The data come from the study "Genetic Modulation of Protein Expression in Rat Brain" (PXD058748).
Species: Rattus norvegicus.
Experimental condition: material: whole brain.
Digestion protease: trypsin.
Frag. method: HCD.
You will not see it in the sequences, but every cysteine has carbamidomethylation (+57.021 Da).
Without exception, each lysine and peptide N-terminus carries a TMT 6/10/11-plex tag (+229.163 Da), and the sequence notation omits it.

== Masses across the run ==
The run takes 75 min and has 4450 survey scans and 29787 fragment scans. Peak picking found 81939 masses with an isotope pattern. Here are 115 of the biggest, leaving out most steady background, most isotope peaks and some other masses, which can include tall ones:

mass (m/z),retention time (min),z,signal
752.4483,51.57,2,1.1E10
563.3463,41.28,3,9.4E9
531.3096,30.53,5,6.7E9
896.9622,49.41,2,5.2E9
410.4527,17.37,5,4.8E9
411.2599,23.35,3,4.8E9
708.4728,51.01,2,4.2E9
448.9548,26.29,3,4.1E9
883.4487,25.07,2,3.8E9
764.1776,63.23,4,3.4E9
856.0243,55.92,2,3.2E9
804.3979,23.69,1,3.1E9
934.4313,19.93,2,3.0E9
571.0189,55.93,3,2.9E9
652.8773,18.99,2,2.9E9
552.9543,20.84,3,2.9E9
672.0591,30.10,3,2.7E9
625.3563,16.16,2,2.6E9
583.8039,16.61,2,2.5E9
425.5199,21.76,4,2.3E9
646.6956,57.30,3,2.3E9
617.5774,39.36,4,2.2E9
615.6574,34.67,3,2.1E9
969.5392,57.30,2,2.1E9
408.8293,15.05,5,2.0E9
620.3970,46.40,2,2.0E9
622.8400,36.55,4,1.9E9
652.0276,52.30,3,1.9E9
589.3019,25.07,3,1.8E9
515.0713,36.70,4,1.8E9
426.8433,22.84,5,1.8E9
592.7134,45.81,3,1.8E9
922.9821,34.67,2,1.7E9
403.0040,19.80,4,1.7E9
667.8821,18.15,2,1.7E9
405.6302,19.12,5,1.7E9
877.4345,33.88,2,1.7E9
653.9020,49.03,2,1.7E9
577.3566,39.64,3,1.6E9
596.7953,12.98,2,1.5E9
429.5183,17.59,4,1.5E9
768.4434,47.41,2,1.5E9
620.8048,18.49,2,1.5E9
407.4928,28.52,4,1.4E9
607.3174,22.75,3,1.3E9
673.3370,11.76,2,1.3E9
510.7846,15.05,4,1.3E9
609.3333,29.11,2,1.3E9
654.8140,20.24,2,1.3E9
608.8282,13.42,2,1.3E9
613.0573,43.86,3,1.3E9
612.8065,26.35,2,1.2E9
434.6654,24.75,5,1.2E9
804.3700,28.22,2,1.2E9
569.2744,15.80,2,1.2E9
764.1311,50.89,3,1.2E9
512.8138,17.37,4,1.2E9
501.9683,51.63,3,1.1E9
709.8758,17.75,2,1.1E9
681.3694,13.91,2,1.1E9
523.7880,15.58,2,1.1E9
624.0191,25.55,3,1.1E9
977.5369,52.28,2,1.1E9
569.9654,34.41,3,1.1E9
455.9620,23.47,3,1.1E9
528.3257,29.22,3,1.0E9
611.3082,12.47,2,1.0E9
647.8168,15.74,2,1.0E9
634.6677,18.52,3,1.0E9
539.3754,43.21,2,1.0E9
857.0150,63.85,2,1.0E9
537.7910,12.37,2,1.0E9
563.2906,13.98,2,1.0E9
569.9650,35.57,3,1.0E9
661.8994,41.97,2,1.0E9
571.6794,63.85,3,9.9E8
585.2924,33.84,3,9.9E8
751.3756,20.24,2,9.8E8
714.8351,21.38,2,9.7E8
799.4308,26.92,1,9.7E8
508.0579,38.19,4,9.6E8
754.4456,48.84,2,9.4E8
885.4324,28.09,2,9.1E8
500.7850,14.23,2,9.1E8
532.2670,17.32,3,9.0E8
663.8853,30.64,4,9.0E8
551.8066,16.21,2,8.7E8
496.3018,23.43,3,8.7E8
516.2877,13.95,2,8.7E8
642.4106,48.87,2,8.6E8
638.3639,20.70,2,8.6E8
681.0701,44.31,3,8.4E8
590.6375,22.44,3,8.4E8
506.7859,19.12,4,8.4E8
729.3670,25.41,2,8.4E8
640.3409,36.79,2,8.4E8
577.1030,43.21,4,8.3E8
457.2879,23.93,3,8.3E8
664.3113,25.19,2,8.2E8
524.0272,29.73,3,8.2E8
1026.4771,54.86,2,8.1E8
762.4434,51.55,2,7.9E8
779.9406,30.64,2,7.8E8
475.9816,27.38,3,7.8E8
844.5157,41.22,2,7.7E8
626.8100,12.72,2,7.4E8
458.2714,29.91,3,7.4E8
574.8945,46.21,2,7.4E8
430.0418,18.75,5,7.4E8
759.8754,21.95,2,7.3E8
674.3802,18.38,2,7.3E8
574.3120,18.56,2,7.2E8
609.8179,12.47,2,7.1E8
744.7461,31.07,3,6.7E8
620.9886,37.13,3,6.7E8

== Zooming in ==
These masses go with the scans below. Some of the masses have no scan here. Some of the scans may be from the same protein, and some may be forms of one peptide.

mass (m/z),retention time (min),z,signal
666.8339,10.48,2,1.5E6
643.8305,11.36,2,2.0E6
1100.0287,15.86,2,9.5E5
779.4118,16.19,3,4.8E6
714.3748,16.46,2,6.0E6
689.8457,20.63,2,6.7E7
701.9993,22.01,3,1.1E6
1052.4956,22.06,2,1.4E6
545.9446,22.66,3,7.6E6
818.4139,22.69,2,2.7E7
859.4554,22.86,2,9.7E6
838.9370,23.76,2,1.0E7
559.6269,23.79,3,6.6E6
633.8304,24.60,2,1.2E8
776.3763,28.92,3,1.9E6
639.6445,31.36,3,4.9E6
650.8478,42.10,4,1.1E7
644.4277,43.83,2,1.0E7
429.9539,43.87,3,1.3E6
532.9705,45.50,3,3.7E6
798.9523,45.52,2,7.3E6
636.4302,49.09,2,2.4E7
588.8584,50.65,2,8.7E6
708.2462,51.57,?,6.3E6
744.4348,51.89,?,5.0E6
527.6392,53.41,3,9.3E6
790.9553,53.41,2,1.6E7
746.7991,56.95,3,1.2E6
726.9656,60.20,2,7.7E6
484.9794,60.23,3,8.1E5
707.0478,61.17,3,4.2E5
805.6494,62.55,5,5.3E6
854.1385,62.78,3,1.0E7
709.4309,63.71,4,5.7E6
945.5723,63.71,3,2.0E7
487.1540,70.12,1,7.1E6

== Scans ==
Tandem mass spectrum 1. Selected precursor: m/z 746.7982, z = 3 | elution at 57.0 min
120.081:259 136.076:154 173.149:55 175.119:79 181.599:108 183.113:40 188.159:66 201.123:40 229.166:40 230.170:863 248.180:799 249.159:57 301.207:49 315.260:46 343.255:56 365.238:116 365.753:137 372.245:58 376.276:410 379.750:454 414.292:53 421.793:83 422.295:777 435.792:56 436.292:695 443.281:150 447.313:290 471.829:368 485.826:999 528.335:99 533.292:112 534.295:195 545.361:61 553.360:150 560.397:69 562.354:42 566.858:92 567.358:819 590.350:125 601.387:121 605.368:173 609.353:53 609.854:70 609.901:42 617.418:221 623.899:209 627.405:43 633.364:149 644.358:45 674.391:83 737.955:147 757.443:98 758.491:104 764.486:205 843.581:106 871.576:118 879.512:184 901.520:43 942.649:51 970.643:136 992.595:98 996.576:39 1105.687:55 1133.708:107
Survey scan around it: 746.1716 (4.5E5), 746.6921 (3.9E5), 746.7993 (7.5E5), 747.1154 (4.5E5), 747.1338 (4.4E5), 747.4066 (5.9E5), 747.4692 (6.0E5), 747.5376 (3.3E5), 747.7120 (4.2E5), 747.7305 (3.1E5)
Proposed peptide: KGNLVYIIDFGLAK (0.99)
Protein: Casein kinase I isoform delta (Csnk1d, Q06486)
Ion assignments: imm(F) 120.08, imm(Y) 136.08, tag ion 230.17, y(1) 376.28, b(3)^2 379.75, b(4)^2 436.29, y(2) 447.31, b(5)^2 485.83, y(3) 560.40, b(6)^2 567.36, y(4) 617.42, b(7)^2 623.90, b(9)^2 737.96, b(3) 758.49, y(5) 764.49, a(4) 843.58, b(4) 871.58, y(6) 879.51, a(5) 942.65, b(5) 970.64, y(7) 992.60, y(8) 1105.69, b(6) 1133.71

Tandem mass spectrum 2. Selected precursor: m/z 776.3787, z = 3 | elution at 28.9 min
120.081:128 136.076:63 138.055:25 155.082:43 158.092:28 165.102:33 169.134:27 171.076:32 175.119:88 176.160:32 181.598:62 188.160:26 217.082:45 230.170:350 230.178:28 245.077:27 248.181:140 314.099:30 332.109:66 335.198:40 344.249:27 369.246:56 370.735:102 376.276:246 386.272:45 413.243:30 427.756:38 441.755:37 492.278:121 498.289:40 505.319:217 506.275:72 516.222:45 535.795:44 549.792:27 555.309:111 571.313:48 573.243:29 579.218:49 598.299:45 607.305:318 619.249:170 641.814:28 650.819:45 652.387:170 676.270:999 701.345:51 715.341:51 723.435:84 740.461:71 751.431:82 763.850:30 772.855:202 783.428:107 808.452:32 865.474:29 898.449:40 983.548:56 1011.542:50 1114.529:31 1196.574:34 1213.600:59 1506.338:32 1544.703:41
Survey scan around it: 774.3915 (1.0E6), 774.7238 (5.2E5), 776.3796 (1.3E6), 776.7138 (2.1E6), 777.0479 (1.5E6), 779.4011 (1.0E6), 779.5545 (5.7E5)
Proposed peptide: REGPVGGESDSEDMFEK (0.99)
Protein: Microtubule crosslinking factor 1 (Mtcl1, A0A8I6AVZ7)
Ion assignments: imm(F) 120.08, internal GP 155.08, internal ES 217.08, tag ion 230.17, internal ED 245.08, internal ESD-H2O 314.10, internal ESD 332.11, b(4)^2 335.20, y(1) 376.28, b(1) 386.27, b(6)^2 413.24, b(7)^2 441.76, b(2)-NH3 498.29, y(2) 505.32, b(8)^2 506.28, b(9)^2 549.79, b(3)-NH3 555.31, b(10)-H2O^2 598.30, b(10)^2 607.31, b(11)-H2O^2 641.81, b(11)^2 650.82, y(3) 652.39, b(12)^2 715.34, b(5)-NH3 751.43, b(13)-H2O^2 763.85, b(13)^2 772.86, y(4) 783.43, b(6)-NH3 808.45, b(7)-NH3 865.47, y(5) 898.45, a(8) 983.55, b(8) 1011.54, y(7) 1114.53, b(10)-NH3 1196.57, b(10) 1213.60, b(13) 1544.70

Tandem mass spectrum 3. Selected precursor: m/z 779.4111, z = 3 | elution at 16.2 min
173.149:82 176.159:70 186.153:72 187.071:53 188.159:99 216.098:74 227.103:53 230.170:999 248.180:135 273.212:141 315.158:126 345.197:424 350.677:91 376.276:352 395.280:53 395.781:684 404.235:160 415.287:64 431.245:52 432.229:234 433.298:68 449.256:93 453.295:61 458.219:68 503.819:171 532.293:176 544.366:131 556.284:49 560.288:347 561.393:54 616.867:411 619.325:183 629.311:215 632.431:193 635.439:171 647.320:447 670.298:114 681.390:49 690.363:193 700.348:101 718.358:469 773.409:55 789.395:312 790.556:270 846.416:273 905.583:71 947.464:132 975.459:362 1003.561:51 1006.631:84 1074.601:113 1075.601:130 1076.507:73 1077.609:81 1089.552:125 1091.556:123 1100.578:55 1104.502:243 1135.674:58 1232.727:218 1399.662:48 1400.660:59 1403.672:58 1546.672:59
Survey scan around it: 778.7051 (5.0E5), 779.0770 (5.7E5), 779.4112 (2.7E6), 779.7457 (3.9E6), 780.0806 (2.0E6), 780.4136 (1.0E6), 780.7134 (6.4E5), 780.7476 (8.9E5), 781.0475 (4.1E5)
Proposed peptide: DSQSAAGEEPETDGKK (0.99)
Protein: Protein PRRC2A (Prrc2a, Q6MG48)
Ion assignments: internal GE 187.07, internal SQ 216.10, internal EP 227.10, tag ion 230.17, b(1) 345.20, y(1) 376.28, y(3)^2 395.78, a(2) 404.24, internal GK 415.29, b(2) 432.23, y(4)^2 453.30, y(5)^2 503.82, a(3) 532.29, b(3) 560.29, y(7)^2 616.87, a(4) 619.33, b(4)-H2O 629.31, b(4) 647.32, y(8)^2 681.39, a(5) 690.36, b(5)-H2O 700.35, b(5) 718.36, precursor-H2O^3 773.41, b(6) 789.40, y(3) 790.56, b(7) 846.42, y(4) 905.58, a(8) 947.46, b(8) 975.46, y(5) 1006.63, a(9) 1076.51, b(9) 1104.50, y(6) 1135.67, y(7) 1232.73, b(13) 1546.67

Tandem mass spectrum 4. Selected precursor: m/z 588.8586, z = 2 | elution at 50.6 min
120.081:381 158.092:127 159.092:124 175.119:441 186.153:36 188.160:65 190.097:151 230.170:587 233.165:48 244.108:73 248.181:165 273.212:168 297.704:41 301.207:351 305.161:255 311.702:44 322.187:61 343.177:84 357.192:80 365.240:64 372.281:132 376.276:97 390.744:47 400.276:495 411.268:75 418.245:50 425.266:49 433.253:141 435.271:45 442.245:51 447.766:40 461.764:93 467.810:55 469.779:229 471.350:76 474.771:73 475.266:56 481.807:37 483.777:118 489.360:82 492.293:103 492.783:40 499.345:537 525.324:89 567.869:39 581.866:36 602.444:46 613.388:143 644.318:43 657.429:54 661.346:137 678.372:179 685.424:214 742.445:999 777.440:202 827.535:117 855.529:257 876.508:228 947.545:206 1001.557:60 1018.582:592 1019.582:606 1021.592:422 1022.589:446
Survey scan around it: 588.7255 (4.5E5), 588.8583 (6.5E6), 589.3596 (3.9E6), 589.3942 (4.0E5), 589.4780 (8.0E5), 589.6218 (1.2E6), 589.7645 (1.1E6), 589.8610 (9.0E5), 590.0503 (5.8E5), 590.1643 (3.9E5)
Proposed peptide: AVVWGLFR (0.99)
Protein: Dmx-like 2 (Dmxl2, F1M3W5)
Ion assignments: imm(F) 120.08, y(1)-NH3 158.09, imm(W) 159.09, y(1) 175.12, tag ion 230.17, internal WG 244.11, a(1) 273.21, b(1) 301.21, y(2)-NH3 305.16, y(2) 322.19, internal VWG 343.18, internal WGL 357.19, a(2) 372.28, b(2) 400.28, y(3)-NH3 418.25, y(3) 435.27, internal VVWG 442.25, a(3) 471.35, y(4)-NH3 475.27, y(4) 492.29, b(3) 499.35, a(4) 657.43, y(5)-NH3 661.35, y(5) 678.37, b(4) 685.42, b(5) 742.45, y(6) 777.44, a(6) 827.54, b(6) 855.53, y(7) 876.51

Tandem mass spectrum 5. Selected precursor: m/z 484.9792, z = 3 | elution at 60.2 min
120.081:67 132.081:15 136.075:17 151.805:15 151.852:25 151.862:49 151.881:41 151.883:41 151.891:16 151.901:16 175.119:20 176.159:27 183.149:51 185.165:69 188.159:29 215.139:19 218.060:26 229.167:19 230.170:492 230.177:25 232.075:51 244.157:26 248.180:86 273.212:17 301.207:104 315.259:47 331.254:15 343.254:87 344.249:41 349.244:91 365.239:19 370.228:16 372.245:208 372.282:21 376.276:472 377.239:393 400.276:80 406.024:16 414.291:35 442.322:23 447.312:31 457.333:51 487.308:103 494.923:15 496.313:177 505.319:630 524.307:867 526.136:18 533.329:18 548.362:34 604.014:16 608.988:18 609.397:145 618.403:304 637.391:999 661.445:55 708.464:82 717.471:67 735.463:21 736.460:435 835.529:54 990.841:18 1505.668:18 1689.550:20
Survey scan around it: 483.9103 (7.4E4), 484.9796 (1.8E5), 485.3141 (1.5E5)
Proposed peptide: FFLVVIEK (0.99)
Protein: Dmx-like 2 (Dmxl2, F1M3W5)
Ion assignments: imm(F) 120.08, tag ion 230.17, y(2)-H2O^2 244.16, a(1) 349.24, y(1) 376.28, b(1) 377.24, y(2)-H2O 487.31, a(2) 496.31, y(2) 505.32, b(2) 524.31, a(3) 609.40, y(3) 618.40, b(3) 637.39, a(4) 708.46, y(4) 717.47, b(4) 736.46, b(5) 835.53

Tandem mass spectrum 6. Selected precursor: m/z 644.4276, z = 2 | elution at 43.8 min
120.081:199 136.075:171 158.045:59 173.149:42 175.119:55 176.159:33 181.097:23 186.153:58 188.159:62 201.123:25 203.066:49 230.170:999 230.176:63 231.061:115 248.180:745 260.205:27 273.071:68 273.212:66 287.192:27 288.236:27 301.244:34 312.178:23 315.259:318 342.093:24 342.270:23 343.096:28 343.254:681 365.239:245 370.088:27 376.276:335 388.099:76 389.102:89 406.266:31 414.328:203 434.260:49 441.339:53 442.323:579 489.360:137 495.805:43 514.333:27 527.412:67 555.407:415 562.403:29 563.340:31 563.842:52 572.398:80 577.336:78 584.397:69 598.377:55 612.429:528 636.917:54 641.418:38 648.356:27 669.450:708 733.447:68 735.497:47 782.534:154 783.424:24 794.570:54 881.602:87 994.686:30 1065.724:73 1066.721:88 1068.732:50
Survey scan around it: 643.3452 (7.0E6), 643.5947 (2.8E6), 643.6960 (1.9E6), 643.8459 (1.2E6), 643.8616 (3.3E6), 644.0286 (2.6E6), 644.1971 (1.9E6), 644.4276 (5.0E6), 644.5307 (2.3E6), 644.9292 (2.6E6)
Proposed peptide: LVLPM[Oxidation]IK (0.95)
Protein: Importin 5 (Ipo5, A0ABK0LAL4)
Ion assignments: tag ion 230.17, a(1) 315.26, b(1) 343.25, y(1) 376.28, a(2) 414.33, b(2) 442.32, y(2) 489.36, a(3) 527.41, b(3) 555.41, y(3)-CH4SO 572.40, precursor-CH4SO^2 612.43, y(4)-CH4SO 669.45, y(4) 733.45, b(5)-CH4SO 735.50, y(5)-CH4SO 782.53, y(6)-CH4SO 881.60

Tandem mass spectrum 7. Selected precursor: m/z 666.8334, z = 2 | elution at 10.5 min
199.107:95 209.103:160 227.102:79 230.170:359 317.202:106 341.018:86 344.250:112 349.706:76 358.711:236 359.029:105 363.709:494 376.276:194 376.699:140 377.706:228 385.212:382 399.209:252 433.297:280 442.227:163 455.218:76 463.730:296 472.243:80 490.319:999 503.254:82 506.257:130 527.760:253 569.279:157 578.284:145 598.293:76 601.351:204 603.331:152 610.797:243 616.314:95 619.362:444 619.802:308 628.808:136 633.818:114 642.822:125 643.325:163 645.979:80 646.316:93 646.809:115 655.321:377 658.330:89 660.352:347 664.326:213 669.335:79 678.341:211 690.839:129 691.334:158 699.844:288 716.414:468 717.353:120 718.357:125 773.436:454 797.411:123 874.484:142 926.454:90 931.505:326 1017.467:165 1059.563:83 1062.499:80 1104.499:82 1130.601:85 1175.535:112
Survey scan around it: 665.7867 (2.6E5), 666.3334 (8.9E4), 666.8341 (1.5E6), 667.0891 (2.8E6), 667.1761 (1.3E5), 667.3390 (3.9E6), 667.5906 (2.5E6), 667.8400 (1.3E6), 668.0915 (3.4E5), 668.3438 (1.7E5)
Proposed peptide: SPSDTSEQPR (0.90)
Protein: Phosphatidylinositol 4-phosphate 5-kinase type-1 gamma (Pip5k1c, Q5I6B8)
Ion assignments: tag ion 230.17, b(1) 317.20, b(4)-H2O 598.29, b(4) 616.31, precursor-NH3^2 658.33, b(5) 717.35

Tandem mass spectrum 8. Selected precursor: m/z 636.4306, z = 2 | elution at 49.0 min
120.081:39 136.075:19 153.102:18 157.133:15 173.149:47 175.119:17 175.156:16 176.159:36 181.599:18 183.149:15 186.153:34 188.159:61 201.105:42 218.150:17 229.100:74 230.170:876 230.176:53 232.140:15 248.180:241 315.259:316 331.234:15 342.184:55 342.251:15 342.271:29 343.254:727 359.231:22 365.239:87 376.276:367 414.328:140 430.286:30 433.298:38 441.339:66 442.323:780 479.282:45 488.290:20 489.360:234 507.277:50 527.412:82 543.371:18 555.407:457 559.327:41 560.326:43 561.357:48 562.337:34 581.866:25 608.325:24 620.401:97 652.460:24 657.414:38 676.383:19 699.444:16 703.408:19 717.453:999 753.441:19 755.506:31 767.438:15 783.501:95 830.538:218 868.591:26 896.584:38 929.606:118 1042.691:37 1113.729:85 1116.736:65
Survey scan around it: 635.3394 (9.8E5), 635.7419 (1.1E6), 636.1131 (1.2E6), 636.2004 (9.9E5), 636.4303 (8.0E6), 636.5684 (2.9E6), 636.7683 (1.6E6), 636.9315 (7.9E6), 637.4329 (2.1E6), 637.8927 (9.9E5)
Against scan 6, the neutral mass is about 15.99 Da lighter. Recurring here: that scan's b(1), b(2), b(3), y(1) and y(2). Shifted by that mass: scan 6's y(4) to 717.45.
Proposed peptide: LVLPMIK (0.99)
Protein: Importin 5 (Ipo5, A0ABK0LAL4)
Ion assignments: internal PM-CO 201.11, internal PM 229.10, tag ion 230.17, a(1) 315.26, internal LPM 342.18, b(1) 343.25, y(4)^2 359.23, y(1) 376.28, a(2) 414.33, b(2) 442.32, y(2) 489.36, a(3) 527.41, b(3) 555.41, y(3) 620.40, b(4) 652.46, y(4)-H2O 699.44, y(4) 717.45, a(5) 755.51, b(5) 783.50, y(5) 830.54, a(6) 868.59, b(6) 896.58, y(6) 929.61

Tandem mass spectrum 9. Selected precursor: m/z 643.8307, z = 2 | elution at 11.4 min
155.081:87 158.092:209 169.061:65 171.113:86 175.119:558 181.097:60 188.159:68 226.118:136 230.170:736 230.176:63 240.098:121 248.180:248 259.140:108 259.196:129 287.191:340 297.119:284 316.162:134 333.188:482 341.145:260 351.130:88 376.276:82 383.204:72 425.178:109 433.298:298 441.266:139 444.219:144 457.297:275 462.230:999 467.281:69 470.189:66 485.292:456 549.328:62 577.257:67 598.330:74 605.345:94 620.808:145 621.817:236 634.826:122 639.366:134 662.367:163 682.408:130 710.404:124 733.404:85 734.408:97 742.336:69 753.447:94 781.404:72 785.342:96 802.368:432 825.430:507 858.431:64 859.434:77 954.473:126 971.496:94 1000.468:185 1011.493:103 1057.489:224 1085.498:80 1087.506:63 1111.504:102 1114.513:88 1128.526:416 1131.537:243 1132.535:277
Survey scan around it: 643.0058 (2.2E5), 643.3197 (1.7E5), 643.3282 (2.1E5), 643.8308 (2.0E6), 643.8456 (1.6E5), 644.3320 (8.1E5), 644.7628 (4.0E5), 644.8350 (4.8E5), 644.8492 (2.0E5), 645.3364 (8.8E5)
Proposed peptide: GPTPGADEGTR (0.99)
Protein: Euchromatic histone lysine methyltransferase 2 (Ehmt2, A0ABK0L391)
Ion assignments: internal PG 155.08, y(1)-NH3 158.09, y(1) 175.12, internal PGA 226.12, tag ion 230.17, y(2)-NH3 259.14, a(1) 259.20, b(1) 287.19, y(3)-NH3 316.16, y(3) 333.19, internal PGAD 341.15, y(4)-H2O 444.22, a(3) 457.30, y(4) 462.23, b(3)-H2O 467.28, internal PGADE 470.19, b(3) 485.29, y(5) 577.26, precursor-H2O^2 634.83, b(5) 639.37, a(6) 682.41, b(6) 710.40, y(8)-NH3 785.34, y(8) 802.37, b(7) 825.43, b(8) 954.47, y(10) 1000.47, b(9) 1011.49

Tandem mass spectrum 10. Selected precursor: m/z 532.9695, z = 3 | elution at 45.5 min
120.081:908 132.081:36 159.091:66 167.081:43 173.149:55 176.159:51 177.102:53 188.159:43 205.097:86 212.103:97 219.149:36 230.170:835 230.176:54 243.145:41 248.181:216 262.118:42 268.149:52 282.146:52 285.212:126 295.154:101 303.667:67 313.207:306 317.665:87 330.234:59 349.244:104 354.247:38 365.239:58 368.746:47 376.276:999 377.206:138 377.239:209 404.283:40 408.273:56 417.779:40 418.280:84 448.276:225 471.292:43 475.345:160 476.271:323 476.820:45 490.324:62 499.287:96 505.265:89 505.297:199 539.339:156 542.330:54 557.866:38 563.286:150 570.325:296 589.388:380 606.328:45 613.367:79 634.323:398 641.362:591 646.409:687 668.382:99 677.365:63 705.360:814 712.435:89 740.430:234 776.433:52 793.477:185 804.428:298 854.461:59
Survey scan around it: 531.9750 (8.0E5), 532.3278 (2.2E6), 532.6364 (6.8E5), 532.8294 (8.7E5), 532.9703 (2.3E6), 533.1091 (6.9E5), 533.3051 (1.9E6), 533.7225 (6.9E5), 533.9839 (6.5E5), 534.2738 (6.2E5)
Proposed peptide: M[Oxidation]WAAVFGGGVK (0.99)
Protein: Dmx-like 2 (Dmxl2, F1M3W5)
Ion assignments: imm(F) 120.08, imm(W) 159.09, internal FG-CO 177.10, internal FG 205.10, tag ion 230.17, internal FGG 262.12, y(1) 376.28, b(1) 377.21, y(2) 475.35, b(2)-CH4SO 499.29, b(2) 563.29, b(3)-CH4SO 570.33, y(4) 589.39, a(3) 606.33, b(3) 634.32, b(4)-CH4SO 641.36, y(5) 646.41, a(4) 677.37, b(4) 705.36, b(5)-CH4SO 740.43, a(5) 776.43, y(6) 793.48, b(5) 804.43

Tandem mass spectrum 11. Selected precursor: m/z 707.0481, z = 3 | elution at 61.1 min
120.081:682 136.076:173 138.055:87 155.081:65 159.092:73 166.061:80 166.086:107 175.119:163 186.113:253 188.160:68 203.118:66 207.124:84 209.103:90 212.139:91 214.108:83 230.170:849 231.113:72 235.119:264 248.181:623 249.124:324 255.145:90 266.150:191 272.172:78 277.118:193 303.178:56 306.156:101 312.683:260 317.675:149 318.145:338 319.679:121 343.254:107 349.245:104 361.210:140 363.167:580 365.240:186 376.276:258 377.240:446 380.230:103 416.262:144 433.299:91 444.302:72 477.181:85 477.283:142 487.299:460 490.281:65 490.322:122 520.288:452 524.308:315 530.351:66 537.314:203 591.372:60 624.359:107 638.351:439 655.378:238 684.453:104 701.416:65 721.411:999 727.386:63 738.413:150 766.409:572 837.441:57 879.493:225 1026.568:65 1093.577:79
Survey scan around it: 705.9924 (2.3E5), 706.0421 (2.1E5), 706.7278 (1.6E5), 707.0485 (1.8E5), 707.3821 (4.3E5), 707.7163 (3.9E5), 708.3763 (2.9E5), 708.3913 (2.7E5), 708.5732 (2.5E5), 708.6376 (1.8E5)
Proposed peptide: FFNQLFSGLDPHALAGR (0.99)
Protein: Cysteine sulfinic acid decarboxylase (Csad, Q64611)
Ion assignments: imm(F) 120.08, y(1) 175.12, tag ion 230.17, y(3) 303.18, internal PHA 306.16, y(6)^2 312.68, a(1) 349.25, y(7)^2 361.21, b(1) 377.24, y(4) 416.26, y(5) 487.30, internal PHALA 490.28, b(2) 524.31, y(6) 624.36, b(3) 638.35, y(7) 721.41, a(4) 738.41, b(4) 766.41, b(5) 879.49, b(6) 1026.57, y(11) 1093.58

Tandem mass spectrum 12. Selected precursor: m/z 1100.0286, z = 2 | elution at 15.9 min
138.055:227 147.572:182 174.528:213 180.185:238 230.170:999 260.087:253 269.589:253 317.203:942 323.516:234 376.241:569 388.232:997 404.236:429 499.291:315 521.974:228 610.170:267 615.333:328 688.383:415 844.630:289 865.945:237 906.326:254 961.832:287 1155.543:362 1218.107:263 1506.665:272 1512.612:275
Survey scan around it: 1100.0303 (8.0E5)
Proposed peptide: SSPGGTPSGSPGPGSQEDVGGR (0.60); something else (0.40)
Protein: Microtubule crosslinking factor 1 (Mtcl1, A0A8I6AVZ7), if the peptide is right
Ion assignments: tag ion 230.17, b(1) 317.20, a(2) 376.24, y(4) 388.23, b(2) 404.24, b(5) 615.33, y(12) 1155.54

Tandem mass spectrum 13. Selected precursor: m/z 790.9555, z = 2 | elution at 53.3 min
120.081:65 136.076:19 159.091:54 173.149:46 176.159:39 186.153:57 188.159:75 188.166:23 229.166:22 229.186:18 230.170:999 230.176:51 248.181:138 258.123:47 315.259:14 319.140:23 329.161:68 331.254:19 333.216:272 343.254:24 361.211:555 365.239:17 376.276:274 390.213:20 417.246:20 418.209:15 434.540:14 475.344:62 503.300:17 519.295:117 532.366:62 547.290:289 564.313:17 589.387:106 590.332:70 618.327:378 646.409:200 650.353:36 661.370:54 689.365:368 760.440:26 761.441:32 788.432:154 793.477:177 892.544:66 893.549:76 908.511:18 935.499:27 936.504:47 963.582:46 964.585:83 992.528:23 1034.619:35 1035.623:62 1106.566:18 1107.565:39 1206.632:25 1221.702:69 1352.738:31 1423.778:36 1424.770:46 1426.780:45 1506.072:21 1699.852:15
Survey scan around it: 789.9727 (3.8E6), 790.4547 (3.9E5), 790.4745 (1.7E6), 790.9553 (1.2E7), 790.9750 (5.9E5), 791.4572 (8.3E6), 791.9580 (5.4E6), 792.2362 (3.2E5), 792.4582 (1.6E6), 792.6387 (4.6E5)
Compared with scan 10, the neutral mass is about 15.99 Da lighter. The peaks in common include scan 10's y(1), y(2), y(4), y(5) and y(6). Moved by the same mass: scan 10's b(1) to 361.21, b(2) to 547.29, b(3) to 618.33, b(4) to 689.37, b(5) to 788.43.
Proposed peptide: MWAAVFGGGVK (0.99)
Protein: Dmx-like 2 (Dmxl2, F1M3W5)
Ion assignments: imm(F) 120.08, imm(W) 159.09, tag ion 230.17, internal WA 258.12, internal FGGG 319.14, internal WAA 329.16, a(1) 333.22, b(1) 361.21, y(1) 376.28, y(2) 475.34, a(2) 519.30, y(3) 532.37, b(2) 547.29, y(4) 589.39, a(3) 590.33, b(3) 618.33, y(5) 646.41, a(4) 661.37, b(4) 689.37, a(5) 760.44, b(5) 788.43, y(6) 793.48, y(7) 892.54, b(6) 935.50, y(8) 963.58, b(7) 992.53, y(9) 1034.62, b(9) 1106.57

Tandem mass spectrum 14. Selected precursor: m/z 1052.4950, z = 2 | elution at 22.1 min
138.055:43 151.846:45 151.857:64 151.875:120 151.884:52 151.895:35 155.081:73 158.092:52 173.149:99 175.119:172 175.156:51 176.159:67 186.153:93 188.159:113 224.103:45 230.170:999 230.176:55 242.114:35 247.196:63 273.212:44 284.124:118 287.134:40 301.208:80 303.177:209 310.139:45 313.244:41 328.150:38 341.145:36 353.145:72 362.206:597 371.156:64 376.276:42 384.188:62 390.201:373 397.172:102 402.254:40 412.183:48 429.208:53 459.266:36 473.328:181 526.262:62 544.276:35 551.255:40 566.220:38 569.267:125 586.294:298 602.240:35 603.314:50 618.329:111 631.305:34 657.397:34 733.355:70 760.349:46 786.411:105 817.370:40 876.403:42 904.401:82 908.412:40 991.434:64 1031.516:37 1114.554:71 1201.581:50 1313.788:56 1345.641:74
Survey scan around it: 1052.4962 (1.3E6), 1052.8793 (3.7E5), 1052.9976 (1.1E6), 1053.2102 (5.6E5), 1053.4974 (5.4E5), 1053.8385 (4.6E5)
Proposed peptide: CPGSEGSSPTESIPGEGAR (0.99)
Protein: Splicing factor, arginine/serine-rich 14 (Predicted) (Sugp2, A6KA71)
Ion assignments: y(1)-NH3 158.09, y(1) 175.12, internal PGS-H2O 224.10, tag ion 230.17, internal PGS 242.11, internal PGE 284.12, y(3) 303.18, internal PTE-H2O 310.14, internal PTE 328.15, internal PGEG 341.15, a(1) 362.21, internal PGSE 371.16, b(1) 390.20, internal PGEGA 412.18, b(3)-H2O 526.26, b(3) 544.28, y(6)-NH3 569.27, y(6) 586.29, a(4) 603.31, b(4) 631.31, b(5) 760.35, y(8) 786.41, b(6) 817.37, a(7) 876.40, b(7) 904.40, b(8) 991.43

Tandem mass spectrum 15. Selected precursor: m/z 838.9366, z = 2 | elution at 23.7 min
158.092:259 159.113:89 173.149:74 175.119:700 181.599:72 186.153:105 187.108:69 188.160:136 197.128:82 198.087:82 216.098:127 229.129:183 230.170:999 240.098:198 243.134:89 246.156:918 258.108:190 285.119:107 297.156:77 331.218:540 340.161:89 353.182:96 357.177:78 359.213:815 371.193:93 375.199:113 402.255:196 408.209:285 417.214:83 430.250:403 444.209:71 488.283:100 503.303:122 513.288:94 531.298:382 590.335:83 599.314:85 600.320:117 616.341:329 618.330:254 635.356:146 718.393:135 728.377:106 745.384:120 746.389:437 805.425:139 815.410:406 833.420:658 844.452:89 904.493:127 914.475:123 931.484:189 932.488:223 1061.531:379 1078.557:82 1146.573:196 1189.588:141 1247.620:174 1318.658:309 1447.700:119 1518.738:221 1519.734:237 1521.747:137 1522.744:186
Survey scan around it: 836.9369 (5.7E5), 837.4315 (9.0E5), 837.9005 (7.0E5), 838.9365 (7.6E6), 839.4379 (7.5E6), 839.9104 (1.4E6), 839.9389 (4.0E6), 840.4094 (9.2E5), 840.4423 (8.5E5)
Proposed peptide: EATSQSVEQLEAR (0.99)
Protein: Homer protein homolog 3 (Homer3, Q9Z2X5)
Ion assignments: y(1)-NH3 158.09, internal SV-CO 159.11, y(1) 175.12, internal SV 187.11, internal SQ-H2O 198.09, internal SQ 216.10, y(2)-NH3 229.13, tag ion 230.17, internal EQ-H2O 240.10, internal LE 243.13, y(2) 246.16, internal EQ 258.11, a(1) 331.22, internal EQL-H2O 353.18, internal VEQ 357.18, b(1) 359.21, internal EQL 371.19, y(3) 375.20, a(2) 402.26, b(2) 430.25, internal QSVE 444.21, y(4) 488.28, a(3) 503.30, b(3)-H2O 513.29, b(3) 531.30, a(4) 590.34, y(5)-NH3 599.31, b(4)-H2O 600.32, y(5) 616.34, b(4) 618.33, a(5) 718.39, b(5)-H2O 728.38, y(6) 745.38, b(5) 746.39, a(6) 805.43, b(6)-H2O 815.41, b(6) 833.42, y(7) 844.45, a(7) 904.49, b(7)-H2O 914.48, y(8) 931.48, b(7) 932.49, b(8) 1061.53, y(10) 1146.57, b(9) 1189.59, y(11) 1247.62, y(12) 1318.66

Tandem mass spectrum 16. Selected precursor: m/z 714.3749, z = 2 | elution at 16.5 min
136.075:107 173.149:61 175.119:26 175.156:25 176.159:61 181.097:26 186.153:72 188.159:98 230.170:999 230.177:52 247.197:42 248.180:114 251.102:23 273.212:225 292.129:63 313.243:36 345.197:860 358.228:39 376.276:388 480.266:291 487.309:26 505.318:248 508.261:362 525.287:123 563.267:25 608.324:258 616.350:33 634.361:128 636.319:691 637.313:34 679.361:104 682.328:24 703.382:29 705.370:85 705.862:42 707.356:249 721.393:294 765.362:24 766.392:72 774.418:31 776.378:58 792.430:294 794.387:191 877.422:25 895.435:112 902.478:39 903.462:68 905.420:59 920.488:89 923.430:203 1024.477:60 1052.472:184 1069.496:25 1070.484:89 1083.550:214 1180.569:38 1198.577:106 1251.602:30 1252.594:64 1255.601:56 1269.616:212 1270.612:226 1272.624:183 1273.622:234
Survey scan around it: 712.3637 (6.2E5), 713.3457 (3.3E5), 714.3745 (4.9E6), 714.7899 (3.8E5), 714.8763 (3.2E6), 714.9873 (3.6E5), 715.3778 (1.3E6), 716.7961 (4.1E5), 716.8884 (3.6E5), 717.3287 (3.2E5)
Proposed peptide: DYQASEEK (0.99)
Protein: F-box and leucine-rich repeat protein 18 (Fbxl18, D3ZU50)
Ion assignments: imm(Y) 136.08, tag ion 230.17, internal YQ 292.13, b(1) 345.20, y(1) 376.28, a(2) 480.27, y(2)-H2O 487.31, y(2) 505.32, b(2) 508.26, a(3) 608.32, y(3)-H2O 616.35, y(3) 634.36, b(3) 636.32, a(4) 679.36, y(4)-H2O 703.38, precursor-H2O^2 705.37, precursor-NH3^2 705.86, b(4) 707.36, y(4) 721.39, a(5) 766.39, y(5)-H2O 774.42, b(5)-H2O 776.38, y(5) 792.43, b(5) 794.39, a(6) 895.44, y(6)-H2O 902.48, y(6)-NH3 903.46, b(6)-H2O 905.42, y(6) 920.49, b(6) 923.43, a(7) 1024.48, b(7) 1052.47, y(7) 1083.55

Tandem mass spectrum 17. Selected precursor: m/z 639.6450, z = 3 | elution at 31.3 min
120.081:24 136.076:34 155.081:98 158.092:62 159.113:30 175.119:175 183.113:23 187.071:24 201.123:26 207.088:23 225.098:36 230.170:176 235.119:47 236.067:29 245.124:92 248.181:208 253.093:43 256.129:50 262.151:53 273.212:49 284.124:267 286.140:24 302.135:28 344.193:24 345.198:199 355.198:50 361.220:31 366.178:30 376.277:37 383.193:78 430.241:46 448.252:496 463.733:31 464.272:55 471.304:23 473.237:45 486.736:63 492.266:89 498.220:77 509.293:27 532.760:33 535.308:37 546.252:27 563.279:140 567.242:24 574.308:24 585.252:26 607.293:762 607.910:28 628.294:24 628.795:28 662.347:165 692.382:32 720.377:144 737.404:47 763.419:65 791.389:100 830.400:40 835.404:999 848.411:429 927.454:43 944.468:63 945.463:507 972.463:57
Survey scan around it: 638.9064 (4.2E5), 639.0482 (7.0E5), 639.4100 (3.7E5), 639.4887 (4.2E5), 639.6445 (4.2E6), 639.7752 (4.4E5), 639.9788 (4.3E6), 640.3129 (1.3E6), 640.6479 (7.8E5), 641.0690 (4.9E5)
Proposed peptide: DFDLDHPGEVDSVSR (0.99)
Protein: Splicing factor, arginine/serine-rich 14 (Predicted) (Sugp2, A6KA71)
Ion assignments: imm(F) 120.08, internal PG 155.08, y(1)-NH3 158.09, y(1) 175.12, internal GE 187.07, internal DH-CO 225.10, tag ion 230.17, internal HP 235.12, y(2)-NH3 245.12, internal DH 253.09, y(2) 262.15, internal PGE 284.12, internal GEV 286.14, internal VDS 302.14, y(3)-NH3 344.19, b(1) 345.20, y(3) 361.22, internal LDH 366.18, internal PGEV 383.19, y(4)-H2O 430.24, y(4) 448.25, a(2) 464.27, y(9)^2 473.24, b(6)^2 486.74, b(2) 492.27, internal PGEVD 498.22, y(10)-H2O^2 532.76, y(5)-NH3 546.25, y(5) 563.28, internal PGEVDS 585.25, b(3) 607.29, b(9)^2 628.29, b(9)^2 isotope 628.80, y(6) 662.35, a(4) 692.38, b(4) 720.38, y(7) 791.39, y(8)-H2O 830.40, b(5) 835.40, y(8) 848.41, y(9)-H2O 927.45, a(6) 944.47, y(9) 945.46, b(6) 972.46

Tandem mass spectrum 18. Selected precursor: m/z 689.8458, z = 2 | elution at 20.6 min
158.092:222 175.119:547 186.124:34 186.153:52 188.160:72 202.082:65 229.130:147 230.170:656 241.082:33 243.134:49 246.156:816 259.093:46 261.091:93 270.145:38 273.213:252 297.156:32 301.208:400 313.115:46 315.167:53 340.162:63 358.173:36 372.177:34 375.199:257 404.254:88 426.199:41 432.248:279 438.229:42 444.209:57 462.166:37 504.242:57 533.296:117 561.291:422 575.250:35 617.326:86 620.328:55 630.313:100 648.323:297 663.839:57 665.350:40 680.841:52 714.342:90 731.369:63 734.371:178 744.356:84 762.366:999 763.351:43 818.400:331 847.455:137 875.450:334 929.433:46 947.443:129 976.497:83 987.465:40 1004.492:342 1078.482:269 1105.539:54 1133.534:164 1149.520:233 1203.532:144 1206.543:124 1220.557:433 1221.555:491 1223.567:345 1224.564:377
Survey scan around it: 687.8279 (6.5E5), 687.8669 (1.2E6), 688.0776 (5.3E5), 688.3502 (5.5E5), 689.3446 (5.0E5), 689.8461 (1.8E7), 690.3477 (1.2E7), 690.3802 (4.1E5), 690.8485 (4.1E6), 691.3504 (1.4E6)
Proposed peptide: AMESNLEEAR (0.99)
Protein: Homer protein homolog 3 (Homer3, Q9Z2X5)
Ion assignments: y(1)-NH3 158.09, y(1) 175.12, internal SN 202.08, y(2)-NH3 229.13, tag ion 230.17, internal EE-H2O 241.08, internal LE 243.13, y(2) 246.16, internal EE 259.09, internal ME 261.09, a(1) 273.21, internal SNL-H2O 297.16, b(1) 301.21, internal SNL 315.17, y(3)-NH3 358.17, internal LEE 372.18, y(3) 375.20, a(2) 404.25, b(2) 432.25, internal ESNL 444.21, internal MESN 462.17, y(4) 504.24, a(3) 533.30, b(3) 561.29, y(5) 617.33, a(4) 620.33, b(4)-H2O 630.31, b(4) 648.32, precursor-H2O^2 680.84, y(6)-NH3 714.34, y(6) 731.37, a(5) 734.37, b(5)-H2O 744.36, b(5) 762.37, y(7) 818.40, a(6) 847.46, b(6) 875.45, y(8)-H2O 929.43, y(8) 947.44, a(7) 976.50, b(7)-NH3 987.47, b(7) 1004.49, y(9) 1078.48, a(8) 1105.54, b(8) 1133.53

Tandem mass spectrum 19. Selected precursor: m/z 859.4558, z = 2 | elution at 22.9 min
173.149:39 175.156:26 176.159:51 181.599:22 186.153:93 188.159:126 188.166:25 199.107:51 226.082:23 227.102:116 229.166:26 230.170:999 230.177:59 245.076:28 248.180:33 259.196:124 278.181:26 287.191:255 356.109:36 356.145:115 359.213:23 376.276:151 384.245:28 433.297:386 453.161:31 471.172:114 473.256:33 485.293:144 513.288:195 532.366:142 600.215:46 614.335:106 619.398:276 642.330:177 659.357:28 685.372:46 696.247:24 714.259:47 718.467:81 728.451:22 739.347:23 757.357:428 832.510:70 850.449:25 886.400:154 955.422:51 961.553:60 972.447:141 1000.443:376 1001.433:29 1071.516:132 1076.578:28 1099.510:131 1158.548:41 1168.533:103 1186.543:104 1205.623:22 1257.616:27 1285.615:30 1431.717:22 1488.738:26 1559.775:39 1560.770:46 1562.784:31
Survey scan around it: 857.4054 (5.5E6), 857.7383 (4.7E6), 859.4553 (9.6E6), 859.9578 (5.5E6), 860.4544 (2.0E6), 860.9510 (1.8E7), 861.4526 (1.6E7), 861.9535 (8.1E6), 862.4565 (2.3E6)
Proposed peptide: GPEEDENVSVGK (0.99)
Protein: Sodium- and chloride-dependent glycine transporter 2 (Slc6a5, P58295)
Ion assignments: internal PE-CO 199.11, internal PE 227.10, tag ion 230.17, internal ED 245.08, a(1) 259.20, b(1) 287.19, internal PEE 356.15, y(1) 376.28, b(2) 384.25, y(2) 433.30, internal PEED 471.17, a(3) 485.29, b(3) 513.29, y(3) 532.37, internal PEEDE 600.22, a(4) 614.34, y(4) 619.40, b(4) 642.33, internal PEEDEN 714.26, y(5) 718.47, b(5)-H2O 739.35, b(5) 757.36, y(6) 832.51, precursor-H2O^2 850.45, b(6) 886.40, y(7) 961.55, a(7) 972.45, b(7) 1000.44, a(8) 1071.52, y(8) 1076.58, b(8) 1099.51, a(9) 1158.55, b(9)-H2O 1168.53, b(9) 1186.54, y(9) 1205.62, a(10) 1257.62, b(10) 1285.62, y(11) 1431.72

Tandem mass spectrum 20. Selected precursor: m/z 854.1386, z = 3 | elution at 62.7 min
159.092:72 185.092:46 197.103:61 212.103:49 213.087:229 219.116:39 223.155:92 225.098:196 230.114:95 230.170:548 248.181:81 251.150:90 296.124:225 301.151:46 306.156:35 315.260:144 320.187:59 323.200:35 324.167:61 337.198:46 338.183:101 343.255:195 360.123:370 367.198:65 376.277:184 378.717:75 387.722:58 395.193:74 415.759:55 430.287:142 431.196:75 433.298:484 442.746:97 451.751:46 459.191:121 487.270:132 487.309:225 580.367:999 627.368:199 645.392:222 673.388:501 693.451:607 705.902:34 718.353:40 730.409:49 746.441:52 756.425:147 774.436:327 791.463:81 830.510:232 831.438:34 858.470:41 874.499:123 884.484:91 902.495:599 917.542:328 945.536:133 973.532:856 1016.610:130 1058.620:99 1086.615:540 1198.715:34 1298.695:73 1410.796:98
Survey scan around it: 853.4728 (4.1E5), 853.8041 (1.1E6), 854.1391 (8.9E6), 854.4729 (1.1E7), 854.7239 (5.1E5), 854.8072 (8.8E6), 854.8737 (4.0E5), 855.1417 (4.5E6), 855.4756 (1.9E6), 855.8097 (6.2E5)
Proposed peptide: ISGWTQALPDM[Oxidation]VVSHLFGK (0.99)
Protein: Protein NDRG1 (Ndrg1, Q6JE36)
Ion assignments: imm(W) 159.09, internal PD-CO 185.09, internal SH-CO 197.10, internal TQ-H2O 212.10, internal PD 213.09, internal HL-CO 223.16, internal SH 225.10, internal TQ 230.11, tag ion 230.17, internal HL 251.15, internal TQA 301.15, internal VSH-H2O 306.16, a(1) 315.26, internal VSH 324.17, internal SHL 338.18, b(1) 343.26, internal PDM[Oxidation] 360.12, y(1) 376.28, y(5)^2 415.76, b(2) 430.29, y(2) 433.30, internal PDM[Oxidation]V 459.19, b(3) 487.31, y(3) 580.37, a(4) 645.39, b(4) 673.39, y(4) 693.45, a(5) 746.44, b(5)-H2O 756.43, b(5) 774.44, y(5) 830.51, a(6) 874.50, b(6)-H2O 884.48, b(6) 902.50, y(6) 917.54, a(7) 945.54, b(7) 973.53, y(7) 1016.61, a(8) 1058.62, b(8) 1086.62, y(9)-CH4SO 1198.72, b(10) 1298.70, y(11)-CH4SO 1410.80

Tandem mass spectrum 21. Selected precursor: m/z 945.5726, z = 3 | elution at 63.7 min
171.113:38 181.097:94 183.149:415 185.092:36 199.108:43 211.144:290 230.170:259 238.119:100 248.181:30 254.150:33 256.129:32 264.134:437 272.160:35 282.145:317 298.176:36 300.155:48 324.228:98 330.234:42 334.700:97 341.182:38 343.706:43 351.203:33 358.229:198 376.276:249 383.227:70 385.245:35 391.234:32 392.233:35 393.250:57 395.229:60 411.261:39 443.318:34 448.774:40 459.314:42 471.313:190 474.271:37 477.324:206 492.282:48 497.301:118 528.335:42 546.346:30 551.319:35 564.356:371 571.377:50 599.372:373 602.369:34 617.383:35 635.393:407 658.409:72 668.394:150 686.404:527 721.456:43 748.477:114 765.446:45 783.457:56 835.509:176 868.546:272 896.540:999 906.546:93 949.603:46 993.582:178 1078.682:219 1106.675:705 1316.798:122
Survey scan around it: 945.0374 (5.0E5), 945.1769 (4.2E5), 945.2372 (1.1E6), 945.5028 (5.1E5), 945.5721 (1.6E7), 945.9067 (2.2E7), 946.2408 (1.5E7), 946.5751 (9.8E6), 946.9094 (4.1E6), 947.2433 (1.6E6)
Proposed peptide: QLQSPLPLPTTLPLLSASIASTK (0.99)
Protein: Dmx-like 2 (Dmxl2, F1M3W5)
Ion assignments: internal PT-CO 171.11, internal PT-H2O 181.10, internal PL-CO 183.15, internal SP 185.09, internal PT 199.11, internal PL 211.14, tag ion 230.17, internal LSA-H2O 254.15, internal LSA 272.16, internal PTT-H2O 282.15, internal SPL 298.18, internal PTT 300.16, internal LPL 324.23, a(1) 330.23, b(1) 358.23, y(1) 376.28, internal LLSA 385.25, internal SPLP 395.23, internal PLLS 411.26, a(2) 443.32, y(2)-H2O 459.31, b(2) 471.31, y(2) 477.32, y(3)-H2O 546.35, y(3) 564.36, a(3) 571.38, b(3) 599.37, y(4)-H2O 617.38, y(4) 635.39, a(4) 658.41, b(4)-H2O 668.39, b(4) 686.40, y(5) 748.48, b(5)-H2O 765.45, b(5) 783.46, y(6) 835.51, a(6) 868.55, b(6) 896.54, y(7) 906.55, a(8) 1078.68, b(8) 1106.68, y(11) 1316.80

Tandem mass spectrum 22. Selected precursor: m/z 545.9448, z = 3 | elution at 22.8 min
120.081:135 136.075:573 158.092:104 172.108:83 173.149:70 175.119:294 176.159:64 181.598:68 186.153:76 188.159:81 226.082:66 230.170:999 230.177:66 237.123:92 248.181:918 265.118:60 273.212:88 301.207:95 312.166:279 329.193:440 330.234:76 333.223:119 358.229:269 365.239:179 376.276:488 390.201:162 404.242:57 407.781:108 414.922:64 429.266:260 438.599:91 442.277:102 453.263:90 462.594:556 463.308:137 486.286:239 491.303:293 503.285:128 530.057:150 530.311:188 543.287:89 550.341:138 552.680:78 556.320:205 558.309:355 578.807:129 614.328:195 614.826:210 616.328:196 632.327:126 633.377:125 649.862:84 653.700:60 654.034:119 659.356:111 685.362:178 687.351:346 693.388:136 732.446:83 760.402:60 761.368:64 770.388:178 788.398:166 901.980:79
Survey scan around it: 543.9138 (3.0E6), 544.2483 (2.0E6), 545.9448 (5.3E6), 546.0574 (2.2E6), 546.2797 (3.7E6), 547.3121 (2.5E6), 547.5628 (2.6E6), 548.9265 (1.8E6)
Proposed peptide: QAEETYENIPGR (0.99)
Protein: Importin 5 (Ipo5, A0ABK0LAL4)
Ion assignments: imm(Y) 136.08, y(1)-NH3 158.09, y(1) 175.12, tag ion 230.17, y(3)-NH3 312.17, y(3) 329.19, a(1) 330.23, b(1) 358.23, b(2) 429.27, y(4) 442.28, a(3) 530.31, y(5) 556.32, b(3) 558.31, a(4) 659.36, y(6) 685.36, b(4) 687.35, a(5) 760.40, b(5)-H2O 770.39, b(5) 788.40

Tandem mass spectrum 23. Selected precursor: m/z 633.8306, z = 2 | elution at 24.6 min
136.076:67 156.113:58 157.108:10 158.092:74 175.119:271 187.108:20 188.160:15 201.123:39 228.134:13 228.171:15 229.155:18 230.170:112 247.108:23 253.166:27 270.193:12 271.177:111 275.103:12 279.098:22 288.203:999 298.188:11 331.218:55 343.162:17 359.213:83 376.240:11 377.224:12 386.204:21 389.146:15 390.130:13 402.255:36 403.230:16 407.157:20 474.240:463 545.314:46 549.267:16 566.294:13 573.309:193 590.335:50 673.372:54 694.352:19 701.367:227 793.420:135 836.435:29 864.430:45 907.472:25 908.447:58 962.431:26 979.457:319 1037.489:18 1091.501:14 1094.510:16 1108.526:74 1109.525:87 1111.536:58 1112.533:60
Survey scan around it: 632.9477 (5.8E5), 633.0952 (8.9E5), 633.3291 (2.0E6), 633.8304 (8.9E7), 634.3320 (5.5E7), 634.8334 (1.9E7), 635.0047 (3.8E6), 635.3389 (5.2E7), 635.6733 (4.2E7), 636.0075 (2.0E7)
Proposed peptide: EDVQYDLR (0.99)
Protein: Phosphatidylinositol 4-phosphate 5-kinase type-1 gamma (Pip5k1c, Q5I6B8)
Ion assignments: imm(Y) 136.08, y(1)-H2O 157.11, y(1)-NH3 158.09, y(1) 175.12, internal VQ 228.13, tag ion 230.17, y(2)-H2O 270.19, y(2)-NH3 271.18, internal YD 279.10, y(2) 288.20, a(1) 331.22, internal DVQ 343.16, b(1) 359.21, y(3)-NH3 386.20, y(3) 403.23, internal QYD 407.16, b(2) 474.24, a(3) 545.31, y(4)-NH3 549.27, y(4) 566.29, b(3) 573.31, a(4) 673.37, y(5) 694.35, b(4) 701.37, y(6) 793.42, a(5) 836.44, b(5) 864.43, y(7) 908.45, b(6)-NH3 962.43, b(6) 979.46

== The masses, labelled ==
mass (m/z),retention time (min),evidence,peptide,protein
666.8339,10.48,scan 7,SPSDTSEQPR,Pip5k1c
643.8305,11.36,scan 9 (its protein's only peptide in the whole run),GPTPGADEGTR,Ehmt2 (rests on one peptide)
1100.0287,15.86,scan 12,SSPGGTPSGSPGPGSQEDVGGR (uncertain),"Mtcl1, if the peptide is right"
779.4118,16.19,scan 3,DSQSAAGEEPETDGKK,Prrc2a
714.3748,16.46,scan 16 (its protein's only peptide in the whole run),DYQASEEK,Fbxl18 (rests on one peptide)
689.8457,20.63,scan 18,AMESNLEEAR,Homer3
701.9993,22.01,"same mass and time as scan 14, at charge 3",CPGSEGSSPTESIPGEGAR,Sugp2
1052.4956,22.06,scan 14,CPGSEGSSPTESIPGEGAR,Sugp2
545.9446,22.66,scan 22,QAEETYENIPGR,Ipo5
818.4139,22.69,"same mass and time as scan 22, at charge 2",QAEETYENIPGR,Ipo5
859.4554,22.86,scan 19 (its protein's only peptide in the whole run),GPEEDENVSVGK,Slc6a5 (rests on one peptide)
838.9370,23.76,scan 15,EATSQSVEQLEAR,Homer3
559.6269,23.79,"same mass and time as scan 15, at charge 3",EATSQSVEQLEAR,Homer3
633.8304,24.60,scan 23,EDVQYDLR,Pip5k1c
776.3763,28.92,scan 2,REGPVGGESDSEDMFEK,Mtcl1
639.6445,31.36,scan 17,DFDLDHPGEVDSVSR,Sugp2
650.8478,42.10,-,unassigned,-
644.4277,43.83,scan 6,LVLPM[Oxidation]IK,Ipo5
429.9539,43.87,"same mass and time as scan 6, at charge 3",LVLPM[Oxidation]IK,Ipo5
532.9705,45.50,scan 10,M[Oxidation]WAAVFGGGVK,Dmxl2
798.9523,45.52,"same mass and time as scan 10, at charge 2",M[Oxidation]WAAVFGGGVK,Dmxl2
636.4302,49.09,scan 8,LVLPMIK,Ipo5
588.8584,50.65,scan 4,AVVWGLFR,Dmxl2
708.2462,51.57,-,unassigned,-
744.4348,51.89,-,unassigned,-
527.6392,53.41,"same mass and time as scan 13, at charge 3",MWAAVFGGGVK,Dmxl2
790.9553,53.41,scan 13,MWAAVFGGGVK,Dmxl2
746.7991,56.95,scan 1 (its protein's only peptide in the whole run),KGNLVYIIDFGLAK,Csnk1d (rests on one peptide)
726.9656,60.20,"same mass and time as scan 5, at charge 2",FFLVVIEK,Dmxl2
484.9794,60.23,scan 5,FFLVVIEK,Dmxl2
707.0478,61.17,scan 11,FFNQLFSGLDPHALAGR,Csad
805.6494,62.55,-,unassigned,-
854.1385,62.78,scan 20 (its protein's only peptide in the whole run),ISGWTQALPDM[Oxidation]VVSHLFGK,Ndrg1 (rests on one peptide)
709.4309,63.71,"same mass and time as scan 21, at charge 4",QLQSPLPLPTTLPLLSASIASTK,Dmxl2
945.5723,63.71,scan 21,QLQSPLPLPTTLPLLSASIASTK,Dmxl2
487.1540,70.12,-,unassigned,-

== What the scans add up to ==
- Scans 4, 5, 10, 13 and 21: 4 peptides of Dmx-like 2 (Dmxl2, F1M3W5). These scans cover residues 894-901, 1678-1685, 2191-2213 and 2378-2388 of its 3056 residues.
- Scans 6, 8 and 22: 2 peptides of Importin 5 (Ipo5, A0ABK0LAL4). These scans cover residues 173-184 and 499-505 of its 1242 residues.
- Scans 7 and 23: 2 peptides of Phosphatidylinositol 4-phosphate 5-kinase type-1 gamma (Pip5k1c, Q5I6B8). These scans cover residues 484-491 and 538-547 of its 688 residues.
- Scans 14 and 17: 2 peptides of Splicing factor, arginine/serine-rich 14 (Predicted) (Sugp2, A6KA71). These scans cover residues 181-195 and 898-916 of its 1068 residues.
- Scans 15 and 18: 2 peptides of Homer protein homolog 3 (Homer3, Q9Z2X5). These scans cover residues 248-260 and 310-319 of its 358 residues.